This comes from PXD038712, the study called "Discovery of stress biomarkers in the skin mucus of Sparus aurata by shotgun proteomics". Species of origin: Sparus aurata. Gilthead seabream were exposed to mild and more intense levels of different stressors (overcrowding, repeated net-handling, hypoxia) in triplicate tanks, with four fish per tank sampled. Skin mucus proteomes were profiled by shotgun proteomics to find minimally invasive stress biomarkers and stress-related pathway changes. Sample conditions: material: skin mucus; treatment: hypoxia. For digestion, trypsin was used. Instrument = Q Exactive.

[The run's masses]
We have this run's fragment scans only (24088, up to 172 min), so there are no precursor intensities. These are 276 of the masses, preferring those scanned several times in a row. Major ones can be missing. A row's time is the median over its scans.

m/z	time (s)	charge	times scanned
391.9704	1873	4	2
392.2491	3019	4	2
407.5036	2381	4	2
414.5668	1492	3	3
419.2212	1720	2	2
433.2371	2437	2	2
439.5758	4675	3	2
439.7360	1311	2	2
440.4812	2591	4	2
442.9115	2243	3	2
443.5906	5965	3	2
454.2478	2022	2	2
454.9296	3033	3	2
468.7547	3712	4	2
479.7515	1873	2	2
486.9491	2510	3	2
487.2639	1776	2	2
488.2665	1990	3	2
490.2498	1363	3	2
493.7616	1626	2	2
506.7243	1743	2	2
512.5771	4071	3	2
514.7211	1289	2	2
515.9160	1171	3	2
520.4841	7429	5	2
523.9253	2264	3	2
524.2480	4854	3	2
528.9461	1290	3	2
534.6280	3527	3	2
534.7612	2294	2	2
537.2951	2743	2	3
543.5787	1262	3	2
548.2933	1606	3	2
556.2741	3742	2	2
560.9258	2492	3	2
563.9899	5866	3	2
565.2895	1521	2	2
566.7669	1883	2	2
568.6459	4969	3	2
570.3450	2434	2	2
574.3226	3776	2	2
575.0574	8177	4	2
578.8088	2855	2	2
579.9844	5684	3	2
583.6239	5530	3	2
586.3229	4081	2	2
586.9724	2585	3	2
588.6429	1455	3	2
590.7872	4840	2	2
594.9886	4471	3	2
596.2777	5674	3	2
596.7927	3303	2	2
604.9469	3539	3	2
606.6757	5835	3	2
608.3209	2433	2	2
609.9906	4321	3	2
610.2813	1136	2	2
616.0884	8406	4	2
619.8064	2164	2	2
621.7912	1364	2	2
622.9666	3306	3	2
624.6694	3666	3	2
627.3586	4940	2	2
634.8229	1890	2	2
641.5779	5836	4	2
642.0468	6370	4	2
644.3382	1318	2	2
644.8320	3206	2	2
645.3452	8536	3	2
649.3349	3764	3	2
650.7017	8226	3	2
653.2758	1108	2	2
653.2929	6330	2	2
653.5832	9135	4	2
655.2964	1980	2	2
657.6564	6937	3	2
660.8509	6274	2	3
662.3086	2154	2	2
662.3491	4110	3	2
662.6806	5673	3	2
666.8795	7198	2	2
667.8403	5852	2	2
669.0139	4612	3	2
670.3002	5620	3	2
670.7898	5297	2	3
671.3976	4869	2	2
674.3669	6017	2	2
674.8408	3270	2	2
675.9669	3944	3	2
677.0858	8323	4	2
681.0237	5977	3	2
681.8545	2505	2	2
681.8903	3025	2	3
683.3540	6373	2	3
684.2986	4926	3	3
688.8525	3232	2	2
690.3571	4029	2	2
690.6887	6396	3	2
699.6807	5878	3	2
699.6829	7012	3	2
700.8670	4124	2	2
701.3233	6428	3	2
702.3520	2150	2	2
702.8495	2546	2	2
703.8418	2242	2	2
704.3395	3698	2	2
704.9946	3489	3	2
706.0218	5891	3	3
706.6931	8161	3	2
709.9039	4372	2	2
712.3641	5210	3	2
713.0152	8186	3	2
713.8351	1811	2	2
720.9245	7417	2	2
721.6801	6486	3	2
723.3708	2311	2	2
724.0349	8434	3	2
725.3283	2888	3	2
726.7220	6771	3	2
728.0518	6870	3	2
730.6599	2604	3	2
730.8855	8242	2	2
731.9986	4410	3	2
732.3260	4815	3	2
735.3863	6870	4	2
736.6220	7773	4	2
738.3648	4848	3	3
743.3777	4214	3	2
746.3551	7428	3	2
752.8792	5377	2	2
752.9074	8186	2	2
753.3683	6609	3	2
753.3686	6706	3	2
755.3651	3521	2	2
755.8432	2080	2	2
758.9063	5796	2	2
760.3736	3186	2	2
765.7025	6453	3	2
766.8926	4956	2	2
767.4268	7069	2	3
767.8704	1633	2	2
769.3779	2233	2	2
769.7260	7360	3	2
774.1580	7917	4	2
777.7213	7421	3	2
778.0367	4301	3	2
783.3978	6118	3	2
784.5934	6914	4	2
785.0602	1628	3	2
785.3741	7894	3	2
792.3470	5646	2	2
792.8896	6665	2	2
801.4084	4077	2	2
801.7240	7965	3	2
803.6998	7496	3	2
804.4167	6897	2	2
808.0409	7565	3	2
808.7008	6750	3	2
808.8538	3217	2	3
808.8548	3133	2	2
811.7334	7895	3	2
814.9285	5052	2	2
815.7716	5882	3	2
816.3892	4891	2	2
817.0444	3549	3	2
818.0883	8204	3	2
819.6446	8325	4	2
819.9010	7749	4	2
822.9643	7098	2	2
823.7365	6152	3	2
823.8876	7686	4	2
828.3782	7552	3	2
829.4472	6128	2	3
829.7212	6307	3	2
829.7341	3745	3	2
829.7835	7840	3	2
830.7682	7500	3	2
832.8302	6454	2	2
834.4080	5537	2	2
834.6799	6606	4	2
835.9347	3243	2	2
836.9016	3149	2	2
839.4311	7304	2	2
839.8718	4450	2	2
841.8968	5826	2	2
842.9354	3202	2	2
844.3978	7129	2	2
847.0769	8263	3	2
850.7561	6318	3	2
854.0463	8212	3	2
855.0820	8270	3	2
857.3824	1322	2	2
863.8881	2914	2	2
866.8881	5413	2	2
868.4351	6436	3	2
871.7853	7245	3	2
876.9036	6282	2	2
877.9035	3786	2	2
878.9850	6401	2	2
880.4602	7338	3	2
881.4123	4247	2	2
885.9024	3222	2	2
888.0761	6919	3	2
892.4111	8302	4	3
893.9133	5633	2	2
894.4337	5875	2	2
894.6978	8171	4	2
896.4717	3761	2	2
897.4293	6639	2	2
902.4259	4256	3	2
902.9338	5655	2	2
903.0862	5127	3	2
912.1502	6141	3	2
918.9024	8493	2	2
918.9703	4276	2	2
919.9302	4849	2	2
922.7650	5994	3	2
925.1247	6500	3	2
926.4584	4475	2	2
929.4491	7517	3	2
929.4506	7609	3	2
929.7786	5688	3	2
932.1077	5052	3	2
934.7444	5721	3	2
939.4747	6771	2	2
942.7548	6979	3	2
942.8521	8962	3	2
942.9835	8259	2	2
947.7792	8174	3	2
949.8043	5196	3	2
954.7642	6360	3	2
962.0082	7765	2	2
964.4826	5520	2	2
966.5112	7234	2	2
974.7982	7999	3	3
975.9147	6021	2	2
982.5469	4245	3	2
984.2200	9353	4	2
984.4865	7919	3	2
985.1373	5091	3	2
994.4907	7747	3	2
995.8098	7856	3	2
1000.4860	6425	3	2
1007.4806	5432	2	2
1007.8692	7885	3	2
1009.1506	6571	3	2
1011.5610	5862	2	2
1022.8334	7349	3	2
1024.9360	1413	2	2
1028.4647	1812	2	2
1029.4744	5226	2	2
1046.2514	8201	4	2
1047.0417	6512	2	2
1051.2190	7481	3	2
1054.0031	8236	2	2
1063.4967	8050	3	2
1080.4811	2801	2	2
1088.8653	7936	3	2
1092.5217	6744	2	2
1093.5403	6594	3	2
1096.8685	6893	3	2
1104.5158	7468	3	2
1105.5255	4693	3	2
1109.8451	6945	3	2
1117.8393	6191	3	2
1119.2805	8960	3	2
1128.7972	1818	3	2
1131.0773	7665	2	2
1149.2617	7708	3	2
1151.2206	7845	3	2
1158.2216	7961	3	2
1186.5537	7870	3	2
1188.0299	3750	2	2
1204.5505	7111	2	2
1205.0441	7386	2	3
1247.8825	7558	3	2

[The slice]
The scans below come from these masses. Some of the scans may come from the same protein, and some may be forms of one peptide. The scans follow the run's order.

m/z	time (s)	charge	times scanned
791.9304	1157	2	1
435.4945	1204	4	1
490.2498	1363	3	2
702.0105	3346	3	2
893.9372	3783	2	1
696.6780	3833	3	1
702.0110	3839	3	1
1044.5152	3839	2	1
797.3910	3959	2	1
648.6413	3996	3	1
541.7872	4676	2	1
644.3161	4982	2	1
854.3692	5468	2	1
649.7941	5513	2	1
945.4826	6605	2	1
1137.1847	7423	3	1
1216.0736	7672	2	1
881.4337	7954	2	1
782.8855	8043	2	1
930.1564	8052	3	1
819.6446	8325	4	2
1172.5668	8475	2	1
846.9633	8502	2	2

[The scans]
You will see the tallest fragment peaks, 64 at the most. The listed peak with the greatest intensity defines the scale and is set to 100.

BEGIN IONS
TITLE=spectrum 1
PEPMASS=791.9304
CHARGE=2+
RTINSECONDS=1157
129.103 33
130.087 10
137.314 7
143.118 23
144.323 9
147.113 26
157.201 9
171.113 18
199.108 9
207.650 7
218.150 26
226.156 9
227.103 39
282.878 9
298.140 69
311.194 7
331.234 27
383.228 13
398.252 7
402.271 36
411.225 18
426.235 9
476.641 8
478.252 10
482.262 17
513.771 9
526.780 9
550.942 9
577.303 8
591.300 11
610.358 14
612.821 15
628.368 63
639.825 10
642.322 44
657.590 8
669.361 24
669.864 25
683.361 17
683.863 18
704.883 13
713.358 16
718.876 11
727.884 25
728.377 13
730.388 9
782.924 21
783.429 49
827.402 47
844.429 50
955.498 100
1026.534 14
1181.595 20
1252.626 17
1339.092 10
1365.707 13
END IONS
Identified fragments: y1-18 at 129.103, y1-17 at 130.087, a2 at 143.118, y1 at 147.113, b2 at 171.113, int PE-28 at 199.108, y2 at 218.150, int KP at 226.156, int PE at 227.103, int PEA at 298.140, y3 at 331.234, b4 at 398.252, y4 at 402.271, int PEAL at 411.225, int KPEA at 426.235, b9^2+ at 478.252, int PEALA at 482.262, b10^2+ at 526.780, b11^2+ at 591.300, y6-18 at 610.358, y6 at 628.368, b6 at 642.322, b13^2+ at 683.361, b13^2+ isotope at 683.863, b7 at 713.358, b14^2+ at 718.876, p-18^2+ at 782.924, b8 at 827.402, b9 at 955.498, b11 at 1181.595, b12 at 1252.626, b13 at 1365.707
Rank 1: AVAREDANKPEALAK, probability 99%
Protein: Heterogeneous nuclear ribonucleoprotein A0 (HNRNPA0, A0A671YDI5)

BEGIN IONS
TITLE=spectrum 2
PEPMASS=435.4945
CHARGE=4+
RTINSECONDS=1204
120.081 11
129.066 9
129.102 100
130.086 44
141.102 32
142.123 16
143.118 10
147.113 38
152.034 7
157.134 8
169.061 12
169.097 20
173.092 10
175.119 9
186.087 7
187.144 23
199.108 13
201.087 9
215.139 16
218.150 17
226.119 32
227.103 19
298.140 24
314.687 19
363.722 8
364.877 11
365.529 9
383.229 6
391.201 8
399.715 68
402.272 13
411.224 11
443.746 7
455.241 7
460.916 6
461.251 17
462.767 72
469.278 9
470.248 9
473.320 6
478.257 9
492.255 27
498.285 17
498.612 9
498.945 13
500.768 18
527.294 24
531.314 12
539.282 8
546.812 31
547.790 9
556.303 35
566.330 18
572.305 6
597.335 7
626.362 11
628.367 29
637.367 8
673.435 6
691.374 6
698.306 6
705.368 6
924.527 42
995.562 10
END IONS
Relative to scan 1, this peptide measures about 156.10 Da heavier. Shared peaks include that scan's y1, y2, y4 and y6. Moved by the same mass, divided by the ion's charge: scan 1's b9^2+ to 556.303 (b10^2+ here).
Identified fragments: y1-18 at 129.102, y1-17 at 130.086, y1 at 147.113, y2 at 218.150, int PEA at 298.140, y6^2+ at 314.687, b7-17^2+ at 391.201, b7^2+ at 399.715, y4 at 402.272, int PEAL at 411.224, b13^3+ at 470.248, b9^2+ at 492.255, y5 at 531.314, b10-17^2+ at 547.790, b10^2+ at 556.303, y6 at 628.367
Rank 1: RAVAREDANKPEALAK, probability 99%
Protein: Heterogeneous nuclear ribonucleoprotein A0 (HNRNPA0, A0A671YDI5)
Looks chimeric with: ITPAPVRPSGPSK/3 at m/z 436.25, with b2 at 215.139, b4 at 383.229, y6 at 572.305, y9 at 924.527, y10 at 995.562

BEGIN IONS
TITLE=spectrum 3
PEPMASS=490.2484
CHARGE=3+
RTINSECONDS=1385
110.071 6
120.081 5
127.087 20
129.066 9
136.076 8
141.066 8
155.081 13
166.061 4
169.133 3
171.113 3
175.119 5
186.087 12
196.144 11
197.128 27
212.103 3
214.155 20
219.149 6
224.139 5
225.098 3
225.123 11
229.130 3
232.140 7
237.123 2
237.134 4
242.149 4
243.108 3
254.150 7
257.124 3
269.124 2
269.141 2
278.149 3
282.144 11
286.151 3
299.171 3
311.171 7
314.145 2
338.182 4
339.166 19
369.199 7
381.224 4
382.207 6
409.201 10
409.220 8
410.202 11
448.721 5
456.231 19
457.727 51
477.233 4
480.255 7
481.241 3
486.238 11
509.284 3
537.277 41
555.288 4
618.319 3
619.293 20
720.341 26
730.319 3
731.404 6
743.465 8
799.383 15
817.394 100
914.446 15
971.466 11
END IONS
Identified fragments: no assignments
Rank 1: no reliable match

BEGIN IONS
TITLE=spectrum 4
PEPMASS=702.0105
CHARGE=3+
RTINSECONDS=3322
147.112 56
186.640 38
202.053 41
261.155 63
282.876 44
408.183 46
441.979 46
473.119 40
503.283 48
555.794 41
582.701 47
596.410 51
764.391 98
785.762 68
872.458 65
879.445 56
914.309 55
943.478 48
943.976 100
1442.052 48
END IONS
Identified fragments: y1 at 147.112, y2 at 261.155, y4 at 503.283, y13^2+ at 764.391, y15^2+ at 879.445, y16^2+ at 943.478, y16^2+ isotope at 943.976
Rank 1: AM[+15.9949]QMVPQRDSALQEELNK, probability 90%
Protein: Actinin alpha 4 (ACTN4, A0A671WKF9)

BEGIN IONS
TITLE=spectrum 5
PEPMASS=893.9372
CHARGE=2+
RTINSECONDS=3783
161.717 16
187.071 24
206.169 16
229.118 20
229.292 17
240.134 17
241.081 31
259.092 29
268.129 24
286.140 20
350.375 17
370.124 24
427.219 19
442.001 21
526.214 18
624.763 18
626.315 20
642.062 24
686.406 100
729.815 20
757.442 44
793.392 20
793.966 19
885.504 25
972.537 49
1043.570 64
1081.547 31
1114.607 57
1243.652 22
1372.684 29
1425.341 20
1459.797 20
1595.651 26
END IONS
Identified fragments: b2 at 187.071, int VE at 229.118, int EE-18 at 241.081, int EE at 259.092, b3-18 at 268.129, b3 at 286.140, int PTEV at 427.219, b5-18 at 526.214, y6 at 686.406, y7 at 757.442, y8 at 885.504, y9 at 972.537, y10 at 1043.570, y11 at 1114.607, y12 at 1243.652, y13 at 1372.684
Rank 1: EGVEEEAASQAPTEVIK, probability 99%
Protein: Kelch domain containing 4 (KLHDC4, A0A671UUZ0)

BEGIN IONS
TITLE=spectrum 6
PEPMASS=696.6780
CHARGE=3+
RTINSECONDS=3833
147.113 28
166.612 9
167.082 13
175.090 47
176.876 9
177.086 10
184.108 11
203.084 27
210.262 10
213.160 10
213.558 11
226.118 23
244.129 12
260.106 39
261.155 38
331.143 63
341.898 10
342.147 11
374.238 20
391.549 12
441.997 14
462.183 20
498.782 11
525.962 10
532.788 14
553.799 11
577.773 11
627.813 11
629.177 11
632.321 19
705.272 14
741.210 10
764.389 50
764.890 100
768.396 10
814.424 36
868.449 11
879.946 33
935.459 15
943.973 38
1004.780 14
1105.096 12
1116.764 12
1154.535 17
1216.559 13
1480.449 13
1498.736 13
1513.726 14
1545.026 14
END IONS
Against scan 4, this peptide measures about 16.00 Da lighter. Recurring here: that scan's y1, y2 and y13^2+.
Identified fragments: y1 at 147.113, a2 at 175.090, b2 at 203.084, y2-17 at 244.129, y2 at 261.155, b3 at 331.143, y3 at 374.238, b4 at 462.183, y5 at 632.321, y13^2+ at 764.389
Rank 1: AMQMVPQRDSALQEELNK, probability 90%
Protein: Actinin alpha 4 (ACTN4, A0A671WKF9)

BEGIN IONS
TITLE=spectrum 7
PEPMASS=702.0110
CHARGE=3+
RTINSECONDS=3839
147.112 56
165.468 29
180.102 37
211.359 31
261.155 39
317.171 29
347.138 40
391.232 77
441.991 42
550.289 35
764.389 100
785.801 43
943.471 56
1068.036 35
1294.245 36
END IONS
The same precursor as scan 4, but 9 min later. Recurring here: scan 4's y1, y2, y13^2+ and y16^2+.
Identified fragments: y1 at 147.112, y2 at 261.155, b3 at 347.138, y13^2+ at 764.389, y16^2+ at 943.471
Rank 1: AM[+15.9949]QMVPQRDSALQEELNK, probability 90%
Protein: Actinin alpha 4 (ACTN4, A0A671WKF9)

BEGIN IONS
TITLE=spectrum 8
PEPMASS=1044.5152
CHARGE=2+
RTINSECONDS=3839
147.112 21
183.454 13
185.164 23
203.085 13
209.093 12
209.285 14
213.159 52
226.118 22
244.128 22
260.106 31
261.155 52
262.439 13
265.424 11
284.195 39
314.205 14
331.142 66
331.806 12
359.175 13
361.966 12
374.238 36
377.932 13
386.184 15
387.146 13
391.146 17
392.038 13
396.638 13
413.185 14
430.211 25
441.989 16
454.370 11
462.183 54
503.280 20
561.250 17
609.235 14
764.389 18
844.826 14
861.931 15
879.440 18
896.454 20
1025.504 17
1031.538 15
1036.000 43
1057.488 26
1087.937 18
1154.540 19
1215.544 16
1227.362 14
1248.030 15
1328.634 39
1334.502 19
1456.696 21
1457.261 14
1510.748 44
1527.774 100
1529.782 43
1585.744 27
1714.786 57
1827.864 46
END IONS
Same neutral mass as scan 6, in a different charge state and at about the same time. Shared peaks include that scan's b2, b3, b4, y1, y2, y3 and y13^2+.
Identified fragments: y1 at 147.112, b2 at 203.085, int PQ at 226.118, y2-17 at 244.128, int MQ at 260.106, y2 at 261.155, b3 at 331.142, int QMV at 359.175, y3 at 374.238, int MQM at 391.146, b4 at 462.183, y4 at 503.280, b5 at 561.250, y13^2+ at 764.389, y15^2+ at 879.440, y9 at 1031.538, p-17^2+ at 1036.000, b9 at 1057.488, b12 at 1328.634, b13 at 1456.696, y13-17 at 1510.748, y13 at 1527.774, b14 at 1585.744, b15 at 1714.786, b16 at 1827.864
Rank 1: AMQMVPQRDSALQEELNK, probability 99%
Protein: Actinin alpha 4 (ACTN4, A0A671WKF9)

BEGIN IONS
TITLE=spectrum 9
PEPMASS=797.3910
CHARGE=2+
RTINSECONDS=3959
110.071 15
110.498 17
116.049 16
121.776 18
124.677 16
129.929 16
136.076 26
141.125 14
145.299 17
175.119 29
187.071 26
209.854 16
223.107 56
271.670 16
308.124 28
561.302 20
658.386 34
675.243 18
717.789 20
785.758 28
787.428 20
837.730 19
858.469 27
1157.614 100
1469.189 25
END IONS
Identified fragments: Imm-Y at 136.076, y1 at 175.119, int GE at 187.071, a2 at 223.107, b3 at 308.124, y6 at 658.386, y7 at 787.428, y8 at 858.469, y11 at 1157.614
Rank 1: SYGEPTTAEGVVLDR, probability 90%
Protein: Phospholipid-transporting ATPase (ATP8B1, A0A671VJF8)

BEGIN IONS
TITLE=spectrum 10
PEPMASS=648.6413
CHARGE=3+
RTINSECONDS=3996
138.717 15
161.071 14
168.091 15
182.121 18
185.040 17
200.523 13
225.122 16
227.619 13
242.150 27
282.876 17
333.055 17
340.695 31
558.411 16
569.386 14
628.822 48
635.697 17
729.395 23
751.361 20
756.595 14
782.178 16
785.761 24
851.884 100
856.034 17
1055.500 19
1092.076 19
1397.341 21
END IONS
Identified fragments: b2-17 at 225.122, b2 at 242.150, y5^2+ at 340.695, y10^2+ at 628.822, y14^2+ at 851.884
Rank 1: LQSDEDVSQFDTRFTR, probability 60%
Protein: Ribosomal protein S6 kinase (RPS6KB2, A0A671UU63), if the peptide is right

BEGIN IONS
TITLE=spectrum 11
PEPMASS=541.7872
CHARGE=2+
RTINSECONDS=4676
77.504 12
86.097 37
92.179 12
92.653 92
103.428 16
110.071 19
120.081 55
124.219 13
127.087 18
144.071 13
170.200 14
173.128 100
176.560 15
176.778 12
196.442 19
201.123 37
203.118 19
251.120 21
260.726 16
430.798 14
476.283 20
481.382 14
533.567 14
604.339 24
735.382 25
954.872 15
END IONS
Identified fragments: Imm-L/I at 86.097, Imm-F at 120.081, a2 at 173.128, b2 at 201.123, y4 at 476.283, y5 at 604.339, y6 at 735.382
Rank 1: SLFMQTLSR, probability 99%
Protein: Coatomer subunit alpha (COPA, A0A671W9R9)

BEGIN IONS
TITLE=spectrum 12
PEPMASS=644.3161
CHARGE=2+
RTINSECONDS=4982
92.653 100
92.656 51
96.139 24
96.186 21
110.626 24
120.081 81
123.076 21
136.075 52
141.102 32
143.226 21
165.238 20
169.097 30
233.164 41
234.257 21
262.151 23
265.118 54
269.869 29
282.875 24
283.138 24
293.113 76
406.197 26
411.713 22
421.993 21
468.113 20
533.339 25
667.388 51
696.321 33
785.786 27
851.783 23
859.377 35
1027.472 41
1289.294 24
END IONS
Identified fragments: Imm-F at 120.081, Imm-Y at 136.075, a2 at 233.164, y6 at 696.321, y7 at 859.377, y9 at 1027.472
Rank 1: FLPAYTGFDEK, probability 90%
Protein: Eosinophil peroxidase-like (LOC115581872, A0A671V1D3)

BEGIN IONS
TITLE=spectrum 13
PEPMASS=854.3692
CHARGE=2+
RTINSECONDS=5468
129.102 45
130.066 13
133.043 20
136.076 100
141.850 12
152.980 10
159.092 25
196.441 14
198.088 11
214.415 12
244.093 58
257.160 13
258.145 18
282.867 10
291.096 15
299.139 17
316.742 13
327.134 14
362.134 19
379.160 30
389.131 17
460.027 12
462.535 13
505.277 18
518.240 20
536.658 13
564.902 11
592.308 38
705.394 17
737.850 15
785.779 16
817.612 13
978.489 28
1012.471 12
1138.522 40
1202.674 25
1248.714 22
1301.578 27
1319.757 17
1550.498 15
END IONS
Identified fragments: y1-18 at 129.102, Imm-C(cam) at 133.043, Imm-Y at 136.076, Imm-W at 159.092, b3 at 244.093, int YY-28 at 299.139, int YY at 327.134, y4 at 505.277, y5 at 592.308, y6 at 705.394, y9 at 978.489, y10 at 1138.522, y11 at 1301.578
Rank 1: GDAYYC[+57.0215]TGDISAWTK, probability 99%
Protein: Poly [ADP-ribose] polymerase (PARP1, A0A671XE96)

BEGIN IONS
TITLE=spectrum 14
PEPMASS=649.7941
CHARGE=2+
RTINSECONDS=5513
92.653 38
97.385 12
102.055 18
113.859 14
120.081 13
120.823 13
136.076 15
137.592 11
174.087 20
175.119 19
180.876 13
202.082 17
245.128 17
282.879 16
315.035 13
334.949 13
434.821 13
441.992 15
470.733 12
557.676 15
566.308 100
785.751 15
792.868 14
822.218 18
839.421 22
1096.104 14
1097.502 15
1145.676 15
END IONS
Identified fragments: Imm-E at 102.055, Imm-F at 120.081, a2 at 174.087, y1 at 175.119, b2 at 202.082, y4 at 566.308, y6 at 839.421, y8 at 1097.502
Rank 1: NSEEC[+57.0215]IPFFR, probability 90%
Protein: Eosinophil peroxidase-like (LOC115581872, A0A671V1D3)

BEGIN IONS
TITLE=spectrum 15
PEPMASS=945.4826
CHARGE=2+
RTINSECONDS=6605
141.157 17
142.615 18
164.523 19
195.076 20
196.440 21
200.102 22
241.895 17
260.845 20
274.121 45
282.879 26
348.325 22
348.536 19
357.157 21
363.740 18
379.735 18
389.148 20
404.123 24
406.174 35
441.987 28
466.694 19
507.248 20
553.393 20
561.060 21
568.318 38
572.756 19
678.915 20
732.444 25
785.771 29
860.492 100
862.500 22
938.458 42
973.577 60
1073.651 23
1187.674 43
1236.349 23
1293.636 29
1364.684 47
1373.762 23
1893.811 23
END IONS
Identified fragments: b2 at 274.121, b3 at 389.148, int C[+57.0215]DQ at 404.123, y8 at 860.492, y9 at 973.577, y11 at 1187.674, y12 at 1373.762
Rank 1: IC[+57.0215]DQWDVLGALTQSRK, probability 90%
Protein: Actinin alpha 4 (ACTN4, A0A671WKF9)

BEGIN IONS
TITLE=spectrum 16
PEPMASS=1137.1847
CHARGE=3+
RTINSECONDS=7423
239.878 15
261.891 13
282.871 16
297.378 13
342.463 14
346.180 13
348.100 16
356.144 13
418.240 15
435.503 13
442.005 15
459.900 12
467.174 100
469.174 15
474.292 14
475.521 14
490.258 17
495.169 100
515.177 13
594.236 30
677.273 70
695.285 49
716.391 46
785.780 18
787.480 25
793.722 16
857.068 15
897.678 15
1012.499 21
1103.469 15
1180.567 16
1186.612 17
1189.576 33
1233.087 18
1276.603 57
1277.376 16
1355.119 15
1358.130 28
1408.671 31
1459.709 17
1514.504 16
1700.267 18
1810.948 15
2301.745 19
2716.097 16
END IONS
Identified fragments: b3 at 348.100, int PEE at 356.144, a4 at 467.174, y4 at 474.292, b4 at 495.169, b5 at 594.236, b6-18 at 677.273, b6 at 695.285, y7 at 716.391, y23-18^2+ at 1180.567, y23^2+ at 1189.576, y24^2+ at 1233.087, y25^2+ at 1276.603, y26^2+ at 1358.130, y27^2+ at 1408.671
Rank 1: C[+39.9949]FGFVTYSSPEEADAAMAARPHTVDGNAVEVK, probability 40%
Protein: Heterogeneous nuclear ribonucleoprotein A0 (HNRNPA0, A0A671YDI5), if the peptide is right

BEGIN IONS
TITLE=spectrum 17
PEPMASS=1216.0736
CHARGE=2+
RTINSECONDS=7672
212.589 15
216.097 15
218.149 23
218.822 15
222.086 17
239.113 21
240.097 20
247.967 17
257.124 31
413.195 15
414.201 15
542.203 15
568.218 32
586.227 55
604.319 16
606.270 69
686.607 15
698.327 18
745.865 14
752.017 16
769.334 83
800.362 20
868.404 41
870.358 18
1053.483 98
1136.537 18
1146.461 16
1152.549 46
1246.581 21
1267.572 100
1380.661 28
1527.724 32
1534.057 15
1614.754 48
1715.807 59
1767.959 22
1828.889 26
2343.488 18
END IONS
Identified fragments: int NT at 216.097, y2 at 218.149, b2-18 at 239.113, b2-17 at 240.097, b2 at 257.124, b5-17 at 586.227, y6 at 606.270, b6-18 at 698.327, y7 at 769.334, b7-17 at 800.362, y8 at 868.404, y10 at 1053.483, y11 at 1152.549, y12 at 1267.572, y13 at 1380.661, y14 at 1527.724, y15 at 1614.754, y16 at 1715.807, y17 at 1828.889
Rank 1: QQMNTLTSFIDVGQVYGSDEAK, probability 99%
Protein: Eosinophil peroxidase-like (LOC115581872, A0A671V1D3)

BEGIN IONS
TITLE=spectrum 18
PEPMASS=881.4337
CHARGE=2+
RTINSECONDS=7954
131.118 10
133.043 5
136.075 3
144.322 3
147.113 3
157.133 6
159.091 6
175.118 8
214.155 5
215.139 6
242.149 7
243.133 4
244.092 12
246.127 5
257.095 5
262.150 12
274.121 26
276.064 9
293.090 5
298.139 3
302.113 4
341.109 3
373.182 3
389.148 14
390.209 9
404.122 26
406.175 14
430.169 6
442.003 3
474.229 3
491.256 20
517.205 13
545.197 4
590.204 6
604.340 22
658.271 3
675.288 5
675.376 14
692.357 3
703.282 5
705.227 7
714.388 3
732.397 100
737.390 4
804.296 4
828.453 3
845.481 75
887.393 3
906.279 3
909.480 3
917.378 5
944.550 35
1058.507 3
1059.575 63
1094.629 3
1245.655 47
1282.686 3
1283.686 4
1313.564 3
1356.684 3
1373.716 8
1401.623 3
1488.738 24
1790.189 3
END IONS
Relative to scan 15, this peptide measures about 128.10 Da lighter. Recurring here: that scan's b2 and b3. Moved by the same mass: that scan's y8 to 732.397 (y7 here), y9 to 845.481 (y8 here), y11 to 1059.575 (y10 here), y12 to 1245.655 (y11 here).
Identified fragments: Imm-C(cam) at 133.043, Imm-W at 159.091, y1 at 175.118, int LT at 215.139, int LGA at 242.149, int DQ at 244.092, a2 at 246.127, y2 at 262.150, b2 at 274.121, int C[+57.0215]D at 276.064, int WD at 302.113, y3-17 at 373.182, b3 at 389.148, y3 at 390.209, int C[+57.0215]DQ at 404.122, int DQW at 430.169, y4-17 at 474.229, y4 at 491.256, b4 at 517.205, int DQWD at 545.197, int C[+57.0215]DQW at 590.204, y5 at 604.340, a5 at 675.288, y6 at 675.376, b5 at 703.282, y7-18 at 714.388, y7 at 732.397, y8-17 at 828.453, y8 at 845.481, b7 at 917.378, y9 at 944.550, y10 at 1059.575, y11 at 1245.655, y12-17 at 1356.684, y12 at 1373.716, y13 at 1488.738
Rank 1: IC[+57.0215]DQWDVLGALTQSR, probability 99%
Protein: Actinin alpha 4 (ACTN4, A0A671WKF9)

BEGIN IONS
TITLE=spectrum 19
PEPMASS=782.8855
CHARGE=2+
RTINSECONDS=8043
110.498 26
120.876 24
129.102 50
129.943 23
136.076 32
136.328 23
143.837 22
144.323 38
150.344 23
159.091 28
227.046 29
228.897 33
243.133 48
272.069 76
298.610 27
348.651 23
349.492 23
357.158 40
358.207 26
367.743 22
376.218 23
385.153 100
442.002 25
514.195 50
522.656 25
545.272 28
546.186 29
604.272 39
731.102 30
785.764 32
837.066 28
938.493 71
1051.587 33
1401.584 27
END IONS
Identified fragments: y1-18 at 129.102, b2 at 272.069, a3 at 357.158, y3-18 at 358.207, y3 at 376.218, b3 at 385.153, b4 at 514.195, y8 at 938.493
Rank 1: C[+57.0215]Q[-17.0265]LEISFNTLQTK, probability 40%
Protein: Actinin alpha 4 (ACTN4, A0A671WKF9), if the peptide is right

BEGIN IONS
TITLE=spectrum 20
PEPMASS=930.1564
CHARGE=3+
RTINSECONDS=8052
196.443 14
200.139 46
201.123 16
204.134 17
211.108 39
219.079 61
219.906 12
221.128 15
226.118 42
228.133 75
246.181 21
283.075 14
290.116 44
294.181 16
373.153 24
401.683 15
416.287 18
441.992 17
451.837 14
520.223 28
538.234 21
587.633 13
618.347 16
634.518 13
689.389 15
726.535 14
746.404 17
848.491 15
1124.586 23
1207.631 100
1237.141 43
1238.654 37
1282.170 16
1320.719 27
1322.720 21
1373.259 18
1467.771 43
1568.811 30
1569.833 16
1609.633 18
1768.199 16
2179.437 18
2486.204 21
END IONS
Identified fragments: a2 at 200.139, b2-17 at 211.108, int PGA at 226.118, b2 at 228.133, y2 at 246.181, y4 at 416.287, y6 at 618.347, y7 at 689.389, y8 at 746.404, y22^2+ at 1124.586, y25^2+ at 1237.141
Rank 1: NLSPGAVETEVRGISGVDLFGASDAVVK with an M+1 precursor, probability 90%
Protein: Coatomer subunit alpha (COPA, A0A671W9R9)

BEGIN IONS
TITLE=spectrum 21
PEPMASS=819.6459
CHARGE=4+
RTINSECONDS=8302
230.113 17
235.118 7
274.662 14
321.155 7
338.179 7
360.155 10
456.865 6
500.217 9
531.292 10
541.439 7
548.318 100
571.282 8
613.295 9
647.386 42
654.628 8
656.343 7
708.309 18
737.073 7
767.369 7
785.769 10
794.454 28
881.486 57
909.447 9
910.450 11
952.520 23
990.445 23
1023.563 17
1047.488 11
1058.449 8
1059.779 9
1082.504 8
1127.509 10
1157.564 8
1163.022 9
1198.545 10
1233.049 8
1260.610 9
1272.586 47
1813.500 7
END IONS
Identified fragments: int AAS at 230.113, int PH at 235.118, y4^2+ at 274.662, y2-17 at 321.155, y2 at 338.179, int PFD at 360.155, y4-17 at 531.292, y4 at 548.318, y5 at 647.386, int PHNPFD at 708.309, b7 at 767.369, y6 at 794.454, y7 at 881.486, y8 at 952.520, b17^2+ at 990.445, y9 at 1023.563, b10 at 1157.564, y20^2+ at 1198.545, b22-17^2+ at 1233.049, b11 at 1272.586
Rank 1: TLTDAHQLNYDPHNPFDLC[+57.0215]AASFVPLYR, probability 90%
Protein: Coatomer subunit alpha (COPA, A0A671W9R9)

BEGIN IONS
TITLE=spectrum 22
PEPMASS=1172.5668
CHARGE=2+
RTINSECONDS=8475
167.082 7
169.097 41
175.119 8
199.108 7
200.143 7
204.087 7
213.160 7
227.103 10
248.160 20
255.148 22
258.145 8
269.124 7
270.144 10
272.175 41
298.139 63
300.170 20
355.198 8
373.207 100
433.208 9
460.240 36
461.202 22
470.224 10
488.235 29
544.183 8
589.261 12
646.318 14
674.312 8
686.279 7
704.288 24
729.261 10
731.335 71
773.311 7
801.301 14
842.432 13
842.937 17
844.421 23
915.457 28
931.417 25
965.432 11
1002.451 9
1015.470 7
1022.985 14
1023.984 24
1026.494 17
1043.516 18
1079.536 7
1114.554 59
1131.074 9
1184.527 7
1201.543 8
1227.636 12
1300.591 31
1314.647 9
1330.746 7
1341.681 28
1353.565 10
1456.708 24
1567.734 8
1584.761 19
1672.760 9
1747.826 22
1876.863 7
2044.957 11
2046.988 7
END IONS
Identified fragments: int PA at 169.097, int PE-28 at 199.108, int PE at 227.103, y2-18 at 258.145, a2 at 272.175, int PAE at 298.139, b2 at 300.170, y3-18 at 355.198, y3 at 373.207, int PAEY at 461.202, y4-18 at 470.224, y4 at 488.235, int PAEYQ at 589.261, y5 at 674.312, int PAEYQD at 704.288, y6 at 731.335, y7 at 844.421, y8 at 915.457, y18^2+ at 1022.985, y9-17 at 1026.494, y9 at 1043.516, y19^2+ at 1079.536, y10 at 1114.554, y11 at 1227.636, y12 at 1341.681, y13 at 1456.708, y14-17 at 1567.734, y14 at 1584.761, y15 at 1747.826, y16 at 1876.863, y18 at 2044.957
Rank 1: WLPAEYQDNIAQAIGWDPEK, probability 99%
Protein: a variant or close relative of Eosinophil peroxidase-like (LOC115581872, A0A671V1D3)

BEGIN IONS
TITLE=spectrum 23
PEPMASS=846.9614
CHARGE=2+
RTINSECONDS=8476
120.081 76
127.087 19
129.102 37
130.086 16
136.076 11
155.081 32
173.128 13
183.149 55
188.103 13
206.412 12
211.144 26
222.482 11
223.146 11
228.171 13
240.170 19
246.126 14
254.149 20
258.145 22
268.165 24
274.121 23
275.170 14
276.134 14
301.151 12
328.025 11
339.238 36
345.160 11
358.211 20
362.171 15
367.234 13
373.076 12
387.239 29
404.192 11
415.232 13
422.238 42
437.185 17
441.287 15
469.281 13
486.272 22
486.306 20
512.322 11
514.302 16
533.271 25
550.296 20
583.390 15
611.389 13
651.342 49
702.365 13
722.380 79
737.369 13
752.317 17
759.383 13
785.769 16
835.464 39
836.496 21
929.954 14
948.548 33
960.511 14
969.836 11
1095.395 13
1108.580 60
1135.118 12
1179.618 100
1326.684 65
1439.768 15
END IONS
Identified fragments: Imm-F at 120.081, int GP-28 at 127.087, a2 at 129.102, y1-17 at 130.086, int GP at 155.081, int PL-28 at 183.149, int PL at 211.144, int C[+57.0215]L-28 at 246.126, b3 at 254.149, y2-17 at 258.145, int GPL at 268.165, int C[+57.0215]L at 274.121, y2 at 275.170, int QF at 276.134, int ATQ at 301.151, a4 at 339.238, int AC[+57.0215]L at 345.160, int PLF at 358.211, b4 at 367.234, int QFQ at 404.192, int GPLF at 415.232, y3 at 422.238, a5 at 486.306, b5 at 514.302, y4-17 at 533.271, y4 at 550.296, y5 at 651.342, int PLFAC[+57.0215]L at 702.365, y6 at 722.380, y7 at 835.464, y8 at 948.548, y9 at 1108.580, y10 at 1179.618, y11 at 1326.684, y12 at 1439.768
Rank 1: VGPLFAC[+57.0215]LIATQFQK, probability 99%
Protein: Eosinophil peroxidase-like (LOC115581872, A0A671V1D3)

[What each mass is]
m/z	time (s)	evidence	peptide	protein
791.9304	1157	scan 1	AVAREDANKPEALAK	HNRNPA0
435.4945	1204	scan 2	RAVAREDANKPEALAK	HNRNPA0
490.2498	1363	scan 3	unknown	-
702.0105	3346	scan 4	AM[+15.9949]QMVPQRDSALQEELNK	ACTN4
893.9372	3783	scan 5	EGVEEEAASQAPTEVIK	KLHDC4
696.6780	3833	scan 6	AMQMVPQRDSALQEELNK	ACTN4
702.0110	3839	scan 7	AM[+15.9949]QMVPQRDSALQEELNK	ACTN4
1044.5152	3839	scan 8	AMQMVPQRDSALQEELNK	ACTN4
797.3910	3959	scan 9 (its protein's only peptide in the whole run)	SYGEPTTAEGVVLDR	ATP8B1 (rests on one peptide)
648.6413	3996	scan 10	LQSDEDVSQFDTRFTR (uncertain)	RPS6KB2, if the peptide is right
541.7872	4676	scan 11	SLFMQTLSR	COPA
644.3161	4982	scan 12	FLPAYTGFDEK	Eosinophil peroxidase-like (A0A671V1D3)
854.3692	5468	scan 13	GDAYYC[+57.0215]TGDISAWTK	PARP1
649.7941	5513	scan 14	NSEEC[+57.0215]IPFFR	Eosinophil peroxidase-like (A0A671V1D3)
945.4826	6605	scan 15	IC[+57.0215]DQWDVLGALTQSRK	ACTN4
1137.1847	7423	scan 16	C[+39.9949]FGFVTYSSPEEADAAMAARPHTVDGNAVEVK (only a guess)	HNRNPA0, if the peptide is right
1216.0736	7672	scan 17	QQMNTLTSFIDVGQVYGSDEAK	Eosinophil peroxidase-like (A0A671V1D3)
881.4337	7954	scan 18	IC[+57.0215]DQWDVLGALTQSR	ACTN4
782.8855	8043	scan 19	C[+57.0215]Q[-17.0265]LEISFNTLQTK (only a guess)	ACTN4, if the peptide is right
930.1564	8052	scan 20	NLSPGAVETEVRGISGVDLFGASDAVVK with an M+1 precursor	COPA
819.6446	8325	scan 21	TLTDAHQLNYDPHNPFDLC[+57.0215]AASFVPLYR	COPA
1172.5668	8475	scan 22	WLPAEYQDNIAQAIGWDPEK	a variant or close relative of Eosinophil peroxidase-like (A0A671V1D3)
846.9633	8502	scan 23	VGPLFAC[+57.0215]LIATQFQK	Eosinophil peroxidase-like (A0A671V1D3)

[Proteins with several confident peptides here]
- Scans 1 and 2: 2 peptides of Heterogeneous nuclear ribonucleoprotein A0 (HNRNPA0, A0A671YDI5). These scans cover residues 80-95 of its 194 residues. Scan 16 may belong here too.
- Scans 4, 6, 7, 8, 15 and 18: 3 peptides of Actinin alpha 4 (ACTN4, A0A671WKF9). These scans cover residues 466-481 and 594-611 of its 814 residues. Scan 19 may belong here too.
- Scans 11, 20 and 21: 3 peptides of Coatomer subunit alpha (COPA, A0A671W9R9). These scans cover residues 171-198, 955-963 and 1149-1176 of its 1222 residues.
- Scans 12, 14, 17, 22 and 23: 5 peptides of Eosinophil peroxidase-like (LOC115581872, A0A671V1D3) or of its close relatives.